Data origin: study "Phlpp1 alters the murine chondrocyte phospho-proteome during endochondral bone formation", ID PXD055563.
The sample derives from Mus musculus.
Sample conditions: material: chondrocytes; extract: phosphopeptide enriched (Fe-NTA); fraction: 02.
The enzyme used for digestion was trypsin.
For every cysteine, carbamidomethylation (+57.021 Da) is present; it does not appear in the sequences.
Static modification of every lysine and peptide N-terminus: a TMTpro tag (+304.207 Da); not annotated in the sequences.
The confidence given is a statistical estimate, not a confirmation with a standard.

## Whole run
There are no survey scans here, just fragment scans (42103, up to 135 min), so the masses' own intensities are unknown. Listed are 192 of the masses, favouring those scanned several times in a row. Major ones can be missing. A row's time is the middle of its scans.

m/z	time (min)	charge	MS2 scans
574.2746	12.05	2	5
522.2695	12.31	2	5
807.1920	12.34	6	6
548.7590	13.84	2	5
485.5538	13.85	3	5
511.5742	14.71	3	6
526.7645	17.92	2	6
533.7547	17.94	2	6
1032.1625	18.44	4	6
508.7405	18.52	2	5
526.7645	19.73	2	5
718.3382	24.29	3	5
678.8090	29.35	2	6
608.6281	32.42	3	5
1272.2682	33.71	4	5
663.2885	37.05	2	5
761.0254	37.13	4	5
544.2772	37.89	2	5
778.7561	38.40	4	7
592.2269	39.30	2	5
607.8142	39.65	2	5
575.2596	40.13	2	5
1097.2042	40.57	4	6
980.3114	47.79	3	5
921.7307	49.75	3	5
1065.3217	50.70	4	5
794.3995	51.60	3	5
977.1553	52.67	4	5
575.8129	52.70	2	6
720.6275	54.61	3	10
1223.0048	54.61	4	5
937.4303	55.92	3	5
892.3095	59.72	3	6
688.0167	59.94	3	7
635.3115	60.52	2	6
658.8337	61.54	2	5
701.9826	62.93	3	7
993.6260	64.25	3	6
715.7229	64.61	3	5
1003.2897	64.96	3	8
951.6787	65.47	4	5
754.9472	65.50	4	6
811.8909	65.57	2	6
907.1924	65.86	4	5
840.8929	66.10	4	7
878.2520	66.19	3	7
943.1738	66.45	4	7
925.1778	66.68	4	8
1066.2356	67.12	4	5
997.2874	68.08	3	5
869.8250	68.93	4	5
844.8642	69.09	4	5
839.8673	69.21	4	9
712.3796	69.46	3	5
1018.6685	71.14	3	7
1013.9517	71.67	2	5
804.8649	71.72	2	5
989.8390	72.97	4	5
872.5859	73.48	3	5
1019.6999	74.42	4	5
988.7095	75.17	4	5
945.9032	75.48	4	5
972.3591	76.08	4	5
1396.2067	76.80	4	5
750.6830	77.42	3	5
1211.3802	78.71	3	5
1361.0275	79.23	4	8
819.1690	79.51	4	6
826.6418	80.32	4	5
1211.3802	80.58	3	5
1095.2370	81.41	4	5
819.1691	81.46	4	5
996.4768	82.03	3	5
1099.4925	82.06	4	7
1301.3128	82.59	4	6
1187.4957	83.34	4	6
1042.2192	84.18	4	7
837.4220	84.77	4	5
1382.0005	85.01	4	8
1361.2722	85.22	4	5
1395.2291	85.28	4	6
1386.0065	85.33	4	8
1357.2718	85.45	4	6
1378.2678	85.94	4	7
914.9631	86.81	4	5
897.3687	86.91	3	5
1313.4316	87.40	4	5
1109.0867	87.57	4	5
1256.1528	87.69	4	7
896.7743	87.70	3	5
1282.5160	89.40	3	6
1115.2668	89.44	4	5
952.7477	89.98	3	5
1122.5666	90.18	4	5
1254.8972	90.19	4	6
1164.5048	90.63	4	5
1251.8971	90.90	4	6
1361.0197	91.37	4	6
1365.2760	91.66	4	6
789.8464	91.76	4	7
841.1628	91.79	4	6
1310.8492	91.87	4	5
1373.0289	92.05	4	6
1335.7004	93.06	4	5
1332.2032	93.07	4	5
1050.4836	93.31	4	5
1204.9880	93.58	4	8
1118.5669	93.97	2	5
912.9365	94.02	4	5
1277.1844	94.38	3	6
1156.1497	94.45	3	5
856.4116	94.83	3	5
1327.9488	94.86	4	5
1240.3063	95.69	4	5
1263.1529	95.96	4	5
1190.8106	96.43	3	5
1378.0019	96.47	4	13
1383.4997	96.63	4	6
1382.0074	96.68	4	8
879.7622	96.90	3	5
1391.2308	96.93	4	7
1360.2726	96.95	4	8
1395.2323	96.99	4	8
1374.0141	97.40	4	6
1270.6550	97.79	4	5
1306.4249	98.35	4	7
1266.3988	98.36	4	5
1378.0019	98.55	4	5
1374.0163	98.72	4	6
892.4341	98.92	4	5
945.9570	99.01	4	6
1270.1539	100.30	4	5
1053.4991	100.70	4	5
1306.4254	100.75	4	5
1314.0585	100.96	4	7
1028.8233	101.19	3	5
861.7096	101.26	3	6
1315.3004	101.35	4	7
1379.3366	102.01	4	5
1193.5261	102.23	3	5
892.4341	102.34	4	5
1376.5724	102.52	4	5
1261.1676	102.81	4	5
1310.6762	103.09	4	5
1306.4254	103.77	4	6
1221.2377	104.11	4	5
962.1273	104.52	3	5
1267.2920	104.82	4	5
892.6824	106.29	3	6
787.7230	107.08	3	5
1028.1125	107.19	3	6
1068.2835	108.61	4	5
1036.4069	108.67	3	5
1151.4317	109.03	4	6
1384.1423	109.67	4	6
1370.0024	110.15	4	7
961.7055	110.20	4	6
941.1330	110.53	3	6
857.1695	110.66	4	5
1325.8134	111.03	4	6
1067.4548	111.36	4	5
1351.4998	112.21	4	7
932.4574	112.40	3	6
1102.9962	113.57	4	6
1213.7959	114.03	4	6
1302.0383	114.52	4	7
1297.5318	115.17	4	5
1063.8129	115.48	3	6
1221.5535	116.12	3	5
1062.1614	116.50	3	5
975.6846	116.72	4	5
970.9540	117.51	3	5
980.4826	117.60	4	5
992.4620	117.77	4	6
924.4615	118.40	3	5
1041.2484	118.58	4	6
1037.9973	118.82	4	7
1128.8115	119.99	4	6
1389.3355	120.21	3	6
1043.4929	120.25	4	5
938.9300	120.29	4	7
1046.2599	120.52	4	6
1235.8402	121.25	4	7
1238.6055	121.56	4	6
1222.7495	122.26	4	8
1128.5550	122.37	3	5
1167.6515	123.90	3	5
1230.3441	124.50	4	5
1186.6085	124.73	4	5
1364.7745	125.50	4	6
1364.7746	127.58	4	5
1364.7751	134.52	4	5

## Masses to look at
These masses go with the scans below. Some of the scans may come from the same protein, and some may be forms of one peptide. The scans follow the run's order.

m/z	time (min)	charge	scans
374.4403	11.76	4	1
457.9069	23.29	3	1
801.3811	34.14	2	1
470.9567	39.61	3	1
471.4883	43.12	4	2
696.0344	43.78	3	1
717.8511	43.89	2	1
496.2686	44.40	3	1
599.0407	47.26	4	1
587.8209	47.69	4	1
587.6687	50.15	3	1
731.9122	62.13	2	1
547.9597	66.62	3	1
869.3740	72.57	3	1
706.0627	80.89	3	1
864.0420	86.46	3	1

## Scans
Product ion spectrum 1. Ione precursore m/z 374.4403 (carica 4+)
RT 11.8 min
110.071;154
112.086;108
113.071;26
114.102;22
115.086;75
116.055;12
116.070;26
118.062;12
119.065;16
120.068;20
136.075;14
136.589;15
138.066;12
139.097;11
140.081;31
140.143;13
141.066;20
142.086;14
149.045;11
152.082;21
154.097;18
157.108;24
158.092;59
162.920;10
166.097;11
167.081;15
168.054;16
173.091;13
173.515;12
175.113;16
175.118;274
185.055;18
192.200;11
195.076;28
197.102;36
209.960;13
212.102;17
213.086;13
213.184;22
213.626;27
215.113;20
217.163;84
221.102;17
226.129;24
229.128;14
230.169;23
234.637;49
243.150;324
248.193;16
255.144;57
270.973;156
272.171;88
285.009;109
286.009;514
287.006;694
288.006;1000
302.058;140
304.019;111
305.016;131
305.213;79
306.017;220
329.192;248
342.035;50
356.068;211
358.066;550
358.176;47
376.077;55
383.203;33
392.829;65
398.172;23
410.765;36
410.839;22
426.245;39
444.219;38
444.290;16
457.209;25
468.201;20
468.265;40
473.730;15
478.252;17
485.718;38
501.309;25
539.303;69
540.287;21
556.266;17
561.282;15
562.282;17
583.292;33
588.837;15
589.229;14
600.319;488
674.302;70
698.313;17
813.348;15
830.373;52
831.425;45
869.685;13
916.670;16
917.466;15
Leading candidate: RGM(ox)DDDRGPR (99%)
Source protein: Eukaryotic translation initiation factor 3 subunit A (Eif3a, P23116)
Fragment ions: 175.118 = y1 | 272.171 = y2 | 136.589 = y2++ | 329.192 = y3 | 243.150 = y4++ | 600.319 = y5 | 358.176 = y6++ | 830.373 = y7 | 157.108 = y1-H2O | 158.092 = y1-NH3 | 255.144 = y2-NH3 | 468.265 = y4-NH3 | 234.637 = y4-NH3++ | 583.292 = y5-NH3 | 698.313 = y6-NH3 | 813.348 = y7-NH3 | 501.309 = b2-NH3 | 831.425 = b5-CH4SO | 112.086 = imm. R-NH3 | 305.213 = whole tag

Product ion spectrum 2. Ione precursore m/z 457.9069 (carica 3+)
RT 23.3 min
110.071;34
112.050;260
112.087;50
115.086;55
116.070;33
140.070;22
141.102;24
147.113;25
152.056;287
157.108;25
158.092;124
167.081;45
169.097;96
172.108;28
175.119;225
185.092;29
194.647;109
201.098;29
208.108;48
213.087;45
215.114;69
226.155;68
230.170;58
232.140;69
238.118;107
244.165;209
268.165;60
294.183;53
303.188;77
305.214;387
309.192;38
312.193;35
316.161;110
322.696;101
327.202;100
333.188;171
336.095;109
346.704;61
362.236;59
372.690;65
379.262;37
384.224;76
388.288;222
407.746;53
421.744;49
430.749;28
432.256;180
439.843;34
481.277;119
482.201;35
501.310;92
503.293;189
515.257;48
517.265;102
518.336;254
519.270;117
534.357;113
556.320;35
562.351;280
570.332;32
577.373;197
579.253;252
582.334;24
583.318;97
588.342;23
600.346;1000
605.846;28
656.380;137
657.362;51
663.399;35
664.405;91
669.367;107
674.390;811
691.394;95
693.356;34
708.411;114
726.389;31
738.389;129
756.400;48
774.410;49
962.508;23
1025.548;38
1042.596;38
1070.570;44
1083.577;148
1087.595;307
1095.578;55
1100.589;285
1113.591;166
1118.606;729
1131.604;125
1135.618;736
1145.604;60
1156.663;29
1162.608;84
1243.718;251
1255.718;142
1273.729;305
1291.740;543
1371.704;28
Leading candidate: GRSS(ph)PAVTGR (98%)
Source protein: Mitogen-activated protein kinase kinase kinase 6 (Map3k6, Q9WTR2)
Fragment ions: 175.119 = y1 | 232.140 = y2 | 333.188 = y3 | 432.256 = y4 | 503.293 = y5 | 600.346 = y6 | 362.236 = b1 | 518.336 = b2 | 303.188 = b3++ | 157.108 = y1-H2O | 158.092 = y1-NH3 | 215.114 = y2-NH3 | 316.161 = y3-NH3 | 582.334 = y6-H2O | 583.318 = y6-NH3 | 669.367 = y7-H3PO4 | 756.400 = y8-H3PO4 | 501.310 = b2-NH3 | 588.342 = b3-NH3 | 294.183 = b3-H2O++ | 674.390 = b4-H3PO4 | 421.744 = b6-H3PO4++ | 1042.596 = b8-H3PO4 | 577.373 = a3 | 1371.704 = precursor | 268.165 = internal PAV | 336.095 = internal S(ph)PA | 112.087 = imm. R-NH3 | 305.214 = whole tag

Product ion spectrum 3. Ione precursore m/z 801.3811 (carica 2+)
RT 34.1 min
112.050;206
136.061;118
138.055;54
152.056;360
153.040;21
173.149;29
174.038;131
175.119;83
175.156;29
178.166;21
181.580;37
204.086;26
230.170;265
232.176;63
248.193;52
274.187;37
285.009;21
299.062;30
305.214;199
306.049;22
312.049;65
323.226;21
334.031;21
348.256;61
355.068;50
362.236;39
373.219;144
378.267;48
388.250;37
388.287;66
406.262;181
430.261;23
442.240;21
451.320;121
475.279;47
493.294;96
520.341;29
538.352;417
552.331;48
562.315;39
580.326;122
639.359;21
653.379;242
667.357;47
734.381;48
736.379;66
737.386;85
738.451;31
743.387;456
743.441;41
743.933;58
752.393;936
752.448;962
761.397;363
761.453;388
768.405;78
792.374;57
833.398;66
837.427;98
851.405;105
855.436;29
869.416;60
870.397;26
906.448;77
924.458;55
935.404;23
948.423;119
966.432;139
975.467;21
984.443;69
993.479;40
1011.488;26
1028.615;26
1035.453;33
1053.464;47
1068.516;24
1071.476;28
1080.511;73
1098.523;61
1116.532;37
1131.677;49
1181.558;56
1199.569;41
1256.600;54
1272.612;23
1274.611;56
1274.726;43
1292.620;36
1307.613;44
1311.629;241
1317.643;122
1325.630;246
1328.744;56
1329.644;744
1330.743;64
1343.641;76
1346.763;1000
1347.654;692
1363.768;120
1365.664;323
Leading candidate: TSSSS(ph)DDSK (95%)
Source protein: Palmitoyltransferase ZDHHC5 (Zdhhc5, Q8VDZ4)
Fragment ions: 451.320 = y1 | 538.352 = y2 | 653.379 = y3 | 768.405 = y4 | 935.404 = y5 | 406.262 = b1 | 493.294 = b2 | 580.326 = b3 | 667.357 = b4 | 520.341 = y2-H2O | 837.427 = y5-H3PO4 | 924.458 = y6-H3PO4 | 1011.488 = y7-H3PO4 | 1098.523 = y8-H3PO4 | 475.279 = b2-H2O | 562.315 = b3-H2O | 736.379 = b5-H3PO4 | 851.405 = b6-H3PO4 | 966.432 = b7-H3PO4 | 1053.464 = b8-H3PO4 | 378.267 = a1 | 552.331 = a3 | 639.359 = a4 | 752.393 = precursor-H3PO4++ | 792.374 = precursor-H2O++ | 305.214 = whole tag

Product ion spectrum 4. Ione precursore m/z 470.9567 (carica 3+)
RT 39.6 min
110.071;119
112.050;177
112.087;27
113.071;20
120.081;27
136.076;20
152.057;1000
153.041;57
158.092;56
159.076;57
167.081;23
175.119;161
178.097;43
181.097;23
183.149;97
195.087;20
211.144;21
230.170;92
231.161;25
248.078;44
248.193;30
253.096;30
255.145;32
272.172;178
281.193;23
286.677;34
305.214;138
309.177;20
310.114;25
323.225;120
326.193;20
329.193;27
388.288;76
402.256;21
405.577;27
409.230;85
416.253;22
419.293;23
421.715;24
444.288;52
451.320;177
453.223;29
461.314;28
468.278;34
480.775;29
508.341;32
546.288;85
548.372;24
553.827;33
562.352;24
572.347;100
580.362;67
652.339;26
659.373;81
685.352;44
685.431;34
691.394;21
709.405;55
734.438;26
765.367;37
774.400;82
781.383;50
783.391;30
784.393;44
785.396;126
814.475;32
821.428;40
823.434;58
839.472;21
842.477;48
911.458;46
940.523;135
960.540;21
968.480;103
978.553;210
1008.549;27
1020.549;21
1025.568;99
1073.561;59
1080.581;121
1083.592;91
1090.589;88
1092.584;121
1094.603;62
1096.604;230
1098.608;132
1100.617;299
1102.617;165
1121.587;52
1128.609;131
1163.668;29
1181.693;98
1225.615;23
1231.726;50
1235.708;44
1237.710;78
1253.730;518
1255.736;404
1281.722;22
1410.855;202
Leading candidate: RAAVEEK (90%)
Source protein: Ensconsin (Map7, O88735) (or a close relative)
Fragment ions: 451.320 = y1 | 580.362 = y2 | 709.405 = y3 | 461.314 = b1 | 231.161 = b1++ | 416.253 = b5++ | 960.540 = b6 | 480.775 = b6++ | 562.352 = y2-H2O | 691.394 = y3-H2O | 685.431 = b4-NH3 | 814.475 = b5-NH3 | 1410.855 = precursor | 112.087 = imm. R-NH3 | 305.214 = whole tag

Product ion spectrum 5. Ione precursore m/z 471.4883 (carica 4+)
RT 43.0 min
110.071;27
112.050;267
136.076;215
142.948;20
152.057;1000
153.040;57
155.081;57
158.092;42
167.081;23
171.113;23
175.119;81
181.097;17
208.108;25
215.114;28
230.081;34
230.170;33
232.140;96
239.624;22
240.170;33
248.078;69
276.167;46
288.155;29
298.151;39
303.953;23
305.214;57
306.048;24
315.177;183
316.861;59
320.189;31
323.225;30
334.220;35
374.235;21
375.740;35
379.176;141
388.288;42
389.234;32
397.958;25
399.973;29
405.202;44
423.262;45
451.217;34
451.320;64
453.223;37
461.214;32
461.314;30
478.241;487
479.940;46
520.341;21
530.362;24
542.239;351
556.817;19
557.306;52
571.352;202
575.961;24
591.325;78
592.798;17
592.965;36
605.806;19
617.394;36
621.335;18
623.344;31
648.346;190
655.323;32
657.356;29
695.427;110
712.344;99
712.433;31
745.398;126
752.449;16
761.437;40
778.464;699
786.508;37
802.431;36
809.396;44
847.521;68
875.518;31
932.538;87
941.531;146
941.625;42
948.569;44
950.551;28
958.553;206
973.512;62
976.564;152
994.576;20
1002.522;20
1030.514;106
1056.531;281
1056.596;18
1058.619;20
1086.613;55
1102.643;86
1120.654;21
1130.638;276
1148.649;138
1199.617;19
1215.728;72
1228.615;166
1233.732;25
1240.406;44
Leading candidate: not identified

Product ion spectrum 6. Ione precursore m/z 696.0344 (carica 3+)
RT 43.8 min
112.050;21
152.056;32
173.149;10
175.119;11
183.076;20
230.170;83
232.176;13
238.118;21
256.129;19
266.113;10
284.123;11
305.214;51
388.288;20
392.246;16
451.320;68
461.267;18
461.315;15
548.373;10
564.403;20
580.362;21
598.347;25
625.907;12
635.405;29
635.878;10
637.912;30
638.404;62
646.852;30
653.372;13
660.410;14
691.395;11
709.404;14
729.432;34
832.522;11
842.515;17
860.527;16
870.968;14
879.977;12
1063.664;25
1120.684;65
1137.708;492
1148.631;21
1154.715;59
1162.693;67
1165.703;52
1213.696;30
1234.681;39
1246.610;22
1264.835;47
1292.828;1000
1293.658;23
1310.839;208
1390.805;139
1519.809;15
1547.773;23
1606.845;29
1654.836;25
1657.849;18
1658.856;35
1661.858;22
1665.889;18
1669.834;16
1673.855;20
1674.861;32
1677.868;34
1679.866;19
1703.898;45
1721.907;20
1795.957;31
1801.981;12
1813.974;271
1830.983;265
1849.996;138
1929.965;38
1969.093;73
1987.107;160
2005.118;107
Leading candidate: SS(ph)QEEKEEK (85%)
Source protein: Nuclear receptor corepressor 2 (Ncor2, Q9WU42)
Fragment ions: 451.320 = y1 | 580.362 = y2 | 709.404 = y3 | 635.878 = y5++ | 392.246 = b1 | 691.395 = y3-H2O | 461.267 = b2-H3PO4 | 305.214 = whole tag

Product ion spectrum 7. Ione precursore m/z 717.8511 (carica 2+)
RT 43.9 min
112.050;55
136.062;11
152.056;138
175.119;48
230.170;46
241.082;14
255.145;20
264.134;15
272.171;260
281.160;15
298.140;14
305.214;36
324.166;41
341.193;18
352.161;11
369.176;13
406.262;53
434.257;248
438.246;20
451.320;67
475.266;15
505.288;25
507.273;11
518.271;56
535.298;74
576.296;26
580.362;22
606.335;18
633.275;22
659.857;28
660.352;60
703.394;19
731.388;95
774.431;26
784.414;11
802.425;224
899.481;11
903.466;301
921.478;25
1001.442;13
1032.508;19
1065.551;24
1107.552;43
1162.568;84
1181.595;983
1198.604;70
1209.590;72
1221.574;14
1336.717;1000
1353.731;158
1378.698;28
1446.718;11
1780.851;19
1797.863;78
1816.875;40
Leading candidate: EPEAAPPS(ph)PR (99%)
Source protein: DNA excision repair protein ERCC-5 (Ercc5, P35689)
Fragment ions: 175.119 = y1 | 272.171 = y2 | 633.275 = y5 | 1001.442 = y9 | 434.257 = b1 | 660.352 = b3 | 731.388 = b4 | 802.425 = b5 | 899.481 = b6 | 255.145 = y2-NH3 | 341.193 = y3-H3PO4 | 438.246 = y4-H3PO4 | 535.298 = y5-H3PO4 | 606.335 = y6-H3PO4 | 903.466 = y9-H3PO4 | 784.414 = b5-H2O | 1065.551 = b8-H3PO4 | 406.262 = a1 | 703.394 = a4 | 774.431 = a5 | 298.140 = internal PEA | 369.176 = internal PEAA | 305.214 = whole tag

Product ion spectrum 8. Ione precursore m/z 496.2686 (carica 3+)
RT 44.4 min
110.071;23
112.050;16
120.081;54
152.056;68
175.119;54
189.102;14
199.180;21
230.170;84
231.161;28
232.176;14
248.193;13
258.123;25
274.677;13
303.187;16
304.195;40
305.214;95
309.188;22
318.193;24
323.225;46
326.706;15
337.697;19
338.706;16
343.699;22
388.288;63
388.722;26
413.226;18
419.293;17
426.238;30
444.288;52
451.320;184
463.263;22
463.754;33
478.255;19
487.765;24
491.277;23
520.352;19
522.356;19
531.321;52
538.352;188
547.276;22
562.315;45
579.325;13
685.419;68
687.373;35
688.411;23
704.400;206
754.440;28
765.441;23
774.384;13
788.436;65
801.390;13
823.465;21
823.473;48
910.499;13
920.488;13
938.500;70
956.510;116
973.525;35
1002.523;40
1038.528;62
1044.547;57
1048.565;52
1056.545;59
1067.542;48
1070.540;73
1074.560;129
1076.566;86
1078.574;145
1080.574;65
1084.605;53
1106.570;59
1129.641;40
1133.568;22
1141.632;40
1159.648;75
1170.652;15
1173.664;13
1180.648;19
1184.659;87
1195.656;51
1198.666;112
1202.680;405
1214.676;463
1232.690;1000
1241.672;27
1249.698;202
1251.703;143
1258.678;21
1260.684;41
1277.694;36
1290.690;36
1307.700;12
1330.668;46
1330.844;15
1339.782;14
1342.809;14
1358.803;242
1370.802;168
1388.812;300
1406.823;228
Leading candidate: RSSS(ph)FSK (55%); alternatively RSS(ph)SFSK (35%)
Same sequence; the site is what is uncertain.
Source protein: Kinesin light chain 3 (Klc3, Q91W40)
Fragment ions (top candidate): 451.320 = y1 | 538.352 = y2 | 685.419 = y3 | 231.161 = b1++ | 274.677 = b2++ | 318.193 = b3++ | 754.440 = y4-H3PO4 | 531.321 = b2-NH3 | 309.188 = b3-H2O++ | 704.400 = b4-H3PO4 | 426.238 = b5-H3PO4++ | 938.500 = b6-H3PO4 | 520.352 = a2 | 120.081 = imm. F | 305.214 = whole tag

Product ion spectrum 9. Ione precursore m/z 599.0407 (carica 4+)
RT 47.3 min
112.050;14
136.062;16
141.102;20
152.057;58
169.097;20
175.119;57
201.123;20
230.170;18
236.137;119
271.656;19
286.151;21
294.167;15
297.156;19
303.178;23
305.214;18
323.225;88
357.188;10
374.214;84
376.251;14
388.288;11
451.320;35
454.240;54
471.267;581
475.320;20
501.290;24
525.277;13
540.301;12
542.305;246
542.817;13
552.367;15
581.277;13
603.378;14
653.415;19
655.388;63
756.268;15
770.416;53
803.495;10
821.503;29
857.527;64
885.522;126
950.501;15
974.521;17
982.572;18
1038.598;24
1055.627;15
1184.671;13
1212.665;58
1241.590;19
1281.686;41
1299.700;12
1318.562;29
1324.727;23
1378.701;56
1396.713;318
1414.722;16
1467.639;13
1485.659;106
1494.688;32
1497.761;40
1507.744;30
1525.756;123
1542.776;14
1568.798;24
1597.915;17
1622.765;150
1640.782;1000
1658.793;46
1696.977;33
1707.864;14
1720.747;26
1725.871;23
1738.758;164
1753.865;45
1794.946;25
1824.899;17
Leading candidate: RHSSLPTES(ph)DEDIAPAQR (95%); alternatively RHSSLPT(ph)ESDEDIAPAQR (5%)
Same sequence; the site is what is uncertain.
Source protein: AP-3 complex subunit delta-1 (Ap3d1, O54774)
Fragment ions (top candidate): 175.119 = y1 | 303.178 = y2 | 374.214 = y3 | 471.267 = y4 | 236.137 = y4++ | 542.305 = y5 | 271.656 = y5++ | 655.388 = y6 | 770.416 = y7 | 885.522 = b5 | 982.572 = b6 | 1212.665 = b8 | 1494.688 = b10 | 1738.758 = b12 | 286.151 = y2-NH3 | 357.188 = y3-NH3 | 454.240 = y4-NH3 | 525.277 = y5-NH3 | 1281.686 = b9-H3PO4 | 1396.713 = b10-H3PO4 | 1525.756 = b11-H3PO4 | 1640.782 = b12-H3PO4 | 1720.747 = b12-H2O | 1753.865 = b13-H3PO4 | 1824.899 = b14-H3PO4 | 857.527 = a5 | 1184.671 = a8 | 141.102 = internal AP-CO | 169.097 = internal AP | 201.123 = internal SL | 297.156 = internal PAQ | 305.214 = whole tag

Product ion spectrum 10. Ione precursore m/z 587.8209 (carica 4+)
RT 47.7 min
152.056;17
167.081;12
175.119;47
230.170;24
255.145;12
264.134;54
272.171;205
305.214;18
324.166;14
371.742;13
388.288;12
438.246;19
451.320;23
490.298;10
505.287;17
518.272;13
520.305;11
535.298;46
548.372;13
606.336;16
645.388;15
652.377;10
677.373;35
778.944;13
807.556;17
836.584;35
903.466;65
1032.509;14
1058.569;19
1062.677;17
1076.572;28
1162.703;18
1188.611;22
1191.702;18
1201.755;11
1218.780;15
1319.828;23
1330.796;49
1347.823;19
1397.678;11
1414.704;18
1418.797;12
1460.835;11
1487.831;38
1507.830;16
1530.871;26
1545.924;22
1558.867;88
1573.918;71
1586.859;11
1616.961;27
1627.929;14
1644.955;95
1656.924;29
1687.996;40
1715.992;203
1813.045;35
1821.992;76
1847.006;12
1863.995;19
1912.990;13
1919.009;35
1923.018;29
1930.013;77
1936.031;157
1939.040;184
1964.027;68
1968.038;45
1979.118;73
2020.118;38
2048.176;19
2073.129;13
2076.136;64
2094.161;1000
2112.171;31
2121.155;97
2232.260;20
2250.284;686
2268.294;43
Against scan 7, this peptide measures about 913.57 Da heavier. Recurring here: that scan's y1 and y2. Shifted by that mass: that scan's b1 to 1347.823 (b6 here), b3 to 1573.918 (b8 here), b4 to 1644.955 (b9 here), b5 to 1715.992 (b10 here), b6 to 1813.045 (b11 here).
Leading candidate: VKPEREPEAAPPS(ph)PR (99%)
Source protein: DNA excision repair protein ERCC-5 (Ercc5, P35689)
Fragment ions: 175.119 = y1 | 272.171 = y2 | 836.584 = b2 | 1062.677 = b4 | 1218.780 = b5 | 1347.823 = b6 | 1573.918 = b8 | 1644.955 = b9 | 1715.992 = b10 | 1813.045 = b11 | 255.145 = y2-NH3 | 438.246 = y4-H3PO4 | 535.298 = y5-H3PO4 | 606.336 = y6-H3PO4 | 677.373 = y7-H3PO4 | 903.466 = y9-H3PO4 | 1032.509 = y10-H3PO4 | 1188.611 = y11-H3PO4 | 1414.704 = y13-H3PO4 | 1847.006 = y14-H3PO4 | 1201.755 = b5-NH3 | 1330.796 = b6-NH3 | 778.944 = b8-NH3++ | 1627.929 = b9-NH3 | 1979.118 = b13-H3PO4 | 1319.828 = a6 | 1545.924 = a8 | 1616.961 = a9 | 1687.996 = a10 | 305.214 = whole tag

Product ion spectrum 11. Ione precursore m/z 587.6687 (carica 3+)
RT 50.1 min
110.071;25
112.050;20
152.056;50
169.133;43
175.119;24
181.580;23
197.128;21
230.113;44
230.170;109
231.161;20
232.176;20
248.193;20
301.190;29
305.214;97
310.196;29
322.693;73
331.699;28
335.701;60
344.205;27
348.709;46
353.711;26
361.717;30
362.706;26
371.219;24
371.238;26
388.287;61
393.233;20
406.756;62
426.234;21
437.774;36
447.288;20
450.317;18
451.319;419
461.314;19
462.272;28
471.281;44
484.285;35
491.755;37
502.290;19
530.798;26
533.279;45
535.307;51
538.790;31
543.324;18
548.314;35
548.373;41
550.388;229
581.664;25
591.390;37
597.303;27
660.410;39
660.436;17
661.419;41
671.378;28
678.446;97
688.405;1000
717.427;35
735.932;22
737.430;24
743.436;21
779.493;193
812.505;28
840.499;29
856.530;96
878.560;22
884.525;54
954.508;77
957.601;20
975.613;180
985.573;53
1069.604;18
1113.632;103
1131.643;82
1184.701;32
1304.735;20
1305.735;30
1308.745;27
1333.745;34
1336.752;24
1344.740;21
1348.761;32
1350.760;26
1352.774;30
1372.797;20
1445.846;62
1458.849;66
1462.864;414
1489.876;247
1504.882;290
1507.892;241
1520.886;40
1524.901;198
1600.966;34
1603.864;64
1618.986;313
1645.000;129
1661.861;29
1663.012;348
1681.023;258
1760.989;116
Leading candidate: RGTS(ph)PVTQVK (90%); alternatively RGT(ph)SPVTQVK (10%)
Same sequence; the site is what is uncertain.
Source protein: Transcription factor SOX-6 (Sox6, P40645)
Fragment ions (top candidate): 451.319 = y1 | 550.388 = y2 | 678.446 = y3 | 779.493 = y4 | 878.560 = y5 | 975.613 = y6 | 461.314 = b1 | 231.161 = b1++ | 310.196 = b3++ | 491.755 = b6++ | 660.436 = y3-H2O | 661.419 = y3-NH3 | 957.601 = y6-H2O | 301.190 = b3-H2O++ | 688.405 = b4-H3PO4 | 393.233 = b5-H3PO4++ | 884.525 = b6-H3PO4 | 985.573 = b7-H3PO4 | 1113.632 = b8-H3PO4 | 597.303 = b8-H2O++ | 591.390 = a3 | 581.664 = precursor-H2O+++ | 1760.989 = precursor | 426.234 = internal PVTQ | 305.214 = whole tag

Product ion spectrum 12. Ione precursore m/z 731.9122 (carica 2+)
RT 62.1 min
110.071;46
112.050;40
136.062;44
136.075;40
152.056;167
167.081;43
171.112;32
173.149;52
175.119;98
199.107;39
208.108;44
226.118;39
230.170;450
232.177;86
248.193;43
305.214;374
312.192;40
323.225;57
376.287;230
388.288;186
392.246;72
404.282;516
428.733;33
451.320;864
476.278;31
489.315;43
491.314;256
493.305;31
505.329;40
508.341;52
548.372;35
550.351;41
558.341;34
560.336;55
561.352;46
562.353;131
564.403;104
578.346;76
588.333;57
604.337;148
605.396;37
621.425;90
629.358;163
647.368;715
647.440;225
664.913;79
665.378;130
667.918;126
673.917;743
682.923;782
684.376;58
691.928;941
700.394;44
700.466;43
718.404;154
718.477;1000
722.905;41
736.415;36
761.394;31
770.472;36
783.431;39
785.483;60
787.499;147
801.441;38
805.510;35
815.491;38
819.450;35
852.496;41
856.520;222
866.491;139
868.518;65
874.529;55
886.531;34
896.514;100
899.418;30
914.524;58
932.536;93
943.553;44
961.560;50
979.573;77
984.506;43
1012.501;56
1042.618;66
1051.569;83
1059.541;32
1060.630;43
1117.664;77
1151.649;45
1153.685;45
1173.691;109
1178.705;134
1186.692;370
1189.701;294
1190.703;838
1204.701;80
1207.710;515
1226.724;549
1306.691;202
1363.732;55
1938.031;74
Leading candidate: VSSS(ph)PGIK (95%)
Source protein: ETS-related transcription factor Elf-1 (Elf1, Q60775)
Fragment ions: 451.320 = y1 | 564.403 = y2 | 621.425 = y3 | 718.477 = y4 | 1059.541 = y7 | 404.282 = b1 | 491.314 = b2 | 578.346 = b3 | 899.418 = b6 | 1012.501 = b7 | 700.466 = y4-H2O | 787.499 = y5-H3PO4 | 874.529 = y6-H3PO4 | 961.560 = y7-H3PO4 | 560.336 = b3-H2O | 647.368 = b4-H3PO4 | 801.441 = b6-H3PO4 | 914.524 = b7-H3PO4 | 376.287 = a1 | 550.351 = a3 | 984.506 = a7 | 682.923 = precursor-H3PO4++ | 722.905 = precursor-H2O++ | 305.214 = whole tag

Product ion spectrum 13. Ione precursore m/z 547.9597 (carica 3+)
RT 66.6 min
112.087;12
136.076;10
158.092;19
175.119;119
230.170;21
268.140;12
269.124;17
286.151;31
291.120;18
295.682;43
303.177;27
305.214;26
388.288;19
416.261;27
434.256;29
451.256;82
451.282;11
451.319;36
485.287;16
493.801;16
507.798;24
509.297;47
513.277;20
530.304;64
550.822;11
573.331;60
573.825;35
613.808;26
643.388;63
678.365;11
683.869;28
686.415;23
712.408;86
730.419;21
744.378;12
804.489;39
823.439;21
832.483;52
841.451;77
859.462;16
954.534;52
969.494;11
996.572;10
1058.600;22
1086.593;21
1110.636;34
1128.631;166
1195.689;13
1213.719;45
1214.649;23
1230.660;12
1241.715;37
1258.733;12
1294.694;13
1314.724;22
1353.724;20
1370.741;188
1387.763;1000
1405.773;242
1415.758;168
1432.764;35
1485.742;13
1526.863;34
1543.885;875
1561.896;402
Leading candidate: ERLES(ph)LNIQR (99%)
Source protein: Eukaryotic translation initiation factor 3 subunit A (Eif3a, P23116)
Fragment ions: 175.119 = y1 | 303.177 = y2 | 416.261 = y3 | 530.304 = y4 | 643.388 = y5 | 434.256 = b1 | 295.682 = b2++ | 832.483 = b4 | 613.808 = b7++ | 158.092 = y1-NH3 | 286.151 = y2-NH3 | 513.277 = y4-NH3 | 712.408 = y6-H3PO4 | 841.451 = y7-H3PO4 | 954.534 = y8-H3PO4 | 1110.636 = y9-H3PO4 | 573.331 = b2-NH3 | 686.415 = b3-NH3 | 451.256 = b5-H3PO4++ | 507.798 = b6-H3PO4++ | 1128.631 = b7-H3PO4 | 1241.715 = b8-H3PO4 | 804.489 = a4 | 112.087 = imm. R-NH3 | 305.214 = whole tag

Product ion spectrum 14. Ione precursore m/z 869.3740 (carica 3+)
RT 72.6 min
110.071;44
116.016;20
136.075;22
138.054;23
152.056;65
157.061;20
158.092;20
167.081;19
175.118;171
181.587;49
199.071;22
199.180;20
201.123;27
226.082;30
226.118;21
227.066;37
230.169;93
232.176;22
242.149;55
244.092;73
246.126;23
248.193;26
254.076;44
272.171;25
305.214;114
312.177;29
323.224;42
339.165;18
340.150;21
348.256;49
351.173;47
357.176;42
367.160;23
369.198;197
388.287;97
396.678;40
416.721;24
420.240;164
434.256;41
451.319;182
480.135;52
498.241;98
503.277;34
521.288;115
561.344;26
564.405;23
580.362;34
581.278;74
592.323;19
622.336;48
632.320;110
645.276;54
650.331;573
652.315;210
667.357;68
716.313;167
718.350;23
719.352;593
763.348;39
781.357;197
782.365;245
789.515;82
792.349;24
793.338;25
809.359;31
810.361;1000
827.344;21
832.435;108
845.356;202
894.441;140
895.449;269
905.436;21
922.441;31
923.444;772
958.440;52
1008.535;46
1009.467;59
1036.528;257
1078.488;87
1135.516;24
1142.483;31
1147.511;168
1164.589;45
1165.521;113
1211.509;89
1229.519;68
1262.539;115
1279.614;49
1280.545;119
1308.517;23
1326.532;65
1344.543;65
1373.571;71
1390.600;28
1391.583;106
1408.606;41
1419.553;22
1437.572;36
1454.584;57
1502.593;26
Leading candidate: DTECLLQDSS(ph)DIEAM(ox)EGHR (65%); alternatively DTECLLQDS(ph)SDIEAM(ox)EGHR (35%)
Same sequence; the site is what is uncertain.
Source protein: DNA excision repair protein ERCC-5 (Ercc5, P35689)
Fragment ions (top candidate): 175.118 = y1 | 312.177 = y2 | 369.198 = y3 | 498.241 = y4 | 645.276 = y5 | 716.313 = y6 | 845.356 = y7 | 958.440 = y8 | 420.240 = b1 | 521.288 = b2 | 650.331 = b3 | 810.361 = b4 | 923.444 = b5 | 1036.528 = b6 | 1164.589 = b7 | 1279.614 = b8 | 158.092 = y1-NH3 | 581.278 = y5-CH4SO | 652.315 = y6-CH4SO | 781.357 = y7-CH4SO | 827.344 = y7-H2O | 894.441 = y8-CH4SO | 1009.467 = y9-CH4SO | 1142.483 = y10-H3PO4 | 1229.519 = y11-H3PO4 | 1344.543 = y12-H3PO4 | 503.277 = b2-H2O | 632.320 = b3-H2O | 792.349 = b4-H2O | 905.436 = b5-H2O | 622.336 = a3 | 782.365 = a4 | 895.449 = a5 | 1008.535 = a6 | 242.149 = internal LQ | 244.092 = internal QD | 357.176 = internal LQD | 110.071 = imm. H | 305.214 = whole tag

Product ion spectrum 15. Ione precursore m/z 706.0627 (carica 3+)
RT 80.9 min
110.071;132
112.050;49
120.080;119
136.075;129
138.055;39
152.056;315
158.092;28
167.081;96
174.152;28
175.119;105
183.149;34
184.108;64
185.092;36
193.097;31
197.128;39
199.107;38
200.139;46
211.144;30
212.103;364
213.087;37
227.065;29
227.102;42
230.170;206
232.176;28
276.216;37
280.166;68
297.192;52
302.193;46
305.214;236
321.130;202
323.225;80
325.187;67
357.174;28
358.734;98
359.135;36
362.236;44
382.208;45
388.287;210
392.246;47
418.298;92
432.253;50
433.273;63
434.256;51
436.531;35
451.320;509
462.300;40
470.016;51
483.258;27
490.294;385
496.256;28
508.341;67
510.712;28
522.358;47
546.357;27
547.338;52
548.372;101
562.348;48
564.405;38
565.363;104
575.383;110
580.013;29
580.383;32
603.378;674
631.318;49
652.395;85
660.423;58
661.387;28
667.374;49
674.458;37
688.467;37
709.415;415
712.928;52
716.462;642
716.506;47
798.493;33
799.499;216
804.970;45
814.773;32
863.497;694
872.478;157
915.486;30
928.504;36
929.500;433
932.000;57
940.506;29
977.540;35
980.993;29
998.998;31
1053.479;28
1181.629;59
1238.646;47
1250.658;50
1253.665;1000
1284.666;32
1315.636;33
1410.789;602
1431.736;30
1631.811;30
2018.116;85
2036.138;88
Leading candidate: GQILM(ox)PNIGYGSNK (99%)
Source protein: Large ribosomal subunit protein eL32 (Rpl32, P62911)
Fragment ions: 451.320 = y1 | 565.363 = y2 | 652.395 = y3 | 709.415 = y4 | 872.478 = y5 | 929.500 = y6 | 362.236 = b1 | 490.294 = b2 | 603.378 = b3 | 716.462 = b4 | 863.497 = b5 | 799.499 = b5-CH4SO | 462.300 = a2 | 575.383 = a3 | 688.467 = a4 | 184.108 = internal PN-CO | 212.103 = internal PN | 325.187 = internal PNI | 359.135 = internal M(ox)PN | 382.208 = internal PNIG | 136.075 = imm. Y | 305.214 = whole tag

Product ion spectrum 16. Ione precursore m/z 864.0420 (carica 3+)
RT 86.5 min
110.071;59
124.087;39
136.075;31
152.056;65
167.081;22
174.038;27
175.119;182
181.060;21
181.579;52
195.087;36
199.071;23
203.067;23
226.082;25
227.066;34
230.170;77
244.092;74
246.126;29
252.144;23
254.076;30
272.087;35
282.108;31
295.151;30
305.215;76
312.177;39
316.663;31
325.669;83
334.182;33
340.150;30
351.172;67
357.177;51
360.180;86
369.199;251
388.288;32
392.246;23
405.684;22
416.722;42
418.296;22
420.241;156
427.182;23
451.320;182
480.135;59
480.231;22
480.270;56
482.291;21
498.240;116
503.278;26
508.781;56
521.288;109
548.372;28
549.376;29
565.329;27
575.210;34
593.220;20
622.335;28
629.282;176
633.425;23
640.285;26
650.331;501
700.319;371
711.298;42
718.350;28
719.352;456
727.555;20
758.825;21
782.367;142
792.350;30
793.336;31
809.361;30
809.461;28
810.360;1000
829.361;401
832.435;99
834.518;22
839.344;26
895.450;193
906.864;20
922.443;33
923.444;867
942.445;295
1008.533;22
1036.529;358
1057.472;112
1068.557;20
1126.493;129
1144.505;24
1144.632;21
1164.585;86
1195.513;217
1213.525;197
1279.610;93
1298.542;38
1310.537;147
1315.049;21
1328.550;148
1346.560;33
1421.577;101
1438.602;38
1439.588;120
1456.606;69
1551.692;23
Leading candidate: DTECLLQDS(ph)SDIEAMEGHR (70%); alternatively DTECLLQDSS(ph)DIEAMEGHR (30%)
Same sequence; the site is what is uncertain.
Source protein: DNA excision repair protein ERCC-5 (Ercc5, P35689)
Fragment ions (top candidate): 175.119 = y1 | 312.177 = y2 | 369.199 = y3 | 498.240 = y4 | 629.282 = y5 | 700.319 = y6 | 829.361 = y7 | 942.445 = y8 | 1057.472 = y9 | 1144.505 = y10 | 420.241 = b1 | 521.288 = b2 | 650.331 = b3 | 810.360 = b4 | 923.444 = b5 | 1036.529 = b6 | 1164.585 = b7 | 1279.610 = b8 | 295.151 = y2-NH3 | 480.231 = y4-H2O | 1126.493 = y10-H2O | 1213.525 = y11-H3PO4 | 1328.550 = y12-H3PO4 | 1456.606 = y13-H3PO4 | 503.278 = b2-H2O | 792.350 = b4-H2O | 392.246 = a1 | 622.335 = a3 | 782.367 = a4 | 895.450 = a5 | 1008.533 = a6 | 195.087 = internal GH | 203.067 = internal SD | 244.092 = internal QD | 357.177 = internal LQD | 110.071 = imm. H | 305.215 = whole tag

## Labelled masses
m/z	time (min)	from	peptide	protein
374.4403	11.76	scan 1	RGM(ox)DDDRGPR	Eif3a
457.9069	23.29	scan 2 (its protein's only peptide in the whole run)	GRSS(ph)PAVTGR	Map3k6 (rests on one peptide)
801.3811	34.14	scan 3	TSSSS(ph)DDSK	Zdhhc5
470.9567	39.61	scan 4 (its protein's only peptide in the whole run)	RAAVEEK	Map7 (or a close relative) (rests on one peptide)
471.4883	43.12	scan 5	not assigned	-
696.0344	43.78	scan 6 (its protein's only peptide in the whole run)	SS(ph)QEEKEEK	Ncor2 (rests on one peptide)
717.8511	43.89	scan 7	EPEAAPPS(ph)PR	Ercc5
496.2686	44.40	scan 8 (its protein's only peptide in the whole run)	RSSS(ph)FSK (site uncertain)	Klc3 (rests on one peptide)
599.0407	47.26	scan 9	RHSSLPTES(ph)DEDIAPAQR (site uncertain)	Ap3d1
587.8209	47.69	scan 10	VKPEREPEAAPPS(ph)PR	Ercc5
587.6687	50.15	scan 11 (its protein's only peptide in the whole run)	RGTS(ph)PVTQVK (site uncertain)	Sox6 (rests on one peptide)
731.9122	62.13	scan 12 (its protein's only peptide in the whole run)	VSSS(ph)PGIK	Elf1 (rests on one peptide)
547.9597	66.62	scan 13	ERLES(ph)LNIQR	Eif3a
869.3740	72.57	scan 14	DTECLLQDSS(ph)DIEAM(ox)EGHR (site uncertain)	Ercc5
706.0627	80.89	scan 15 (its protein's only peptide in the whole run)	GQILM(ox)PNIGYGSNK	Rpl32 (rests on one peptide)
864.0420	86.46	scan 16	DTECLLQDS(ph)SDIEAMEGHR (site uncertain)	Ercc5

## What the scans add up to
- Scans 1 and 13: 2 peptides of Eukaryotic translation initiation factor 3 subunit A (Eif3a, P23116). These scans cover residues 580-589 and 1040-1049 of its 1344 residues.
- Scans 7, 10, 14 and 16: 3 peptides of DNA excision repair protein ERCC-5 (Ercc5, P35689). These scans cover residues 329-343 and 696-714 of its 1170 residues.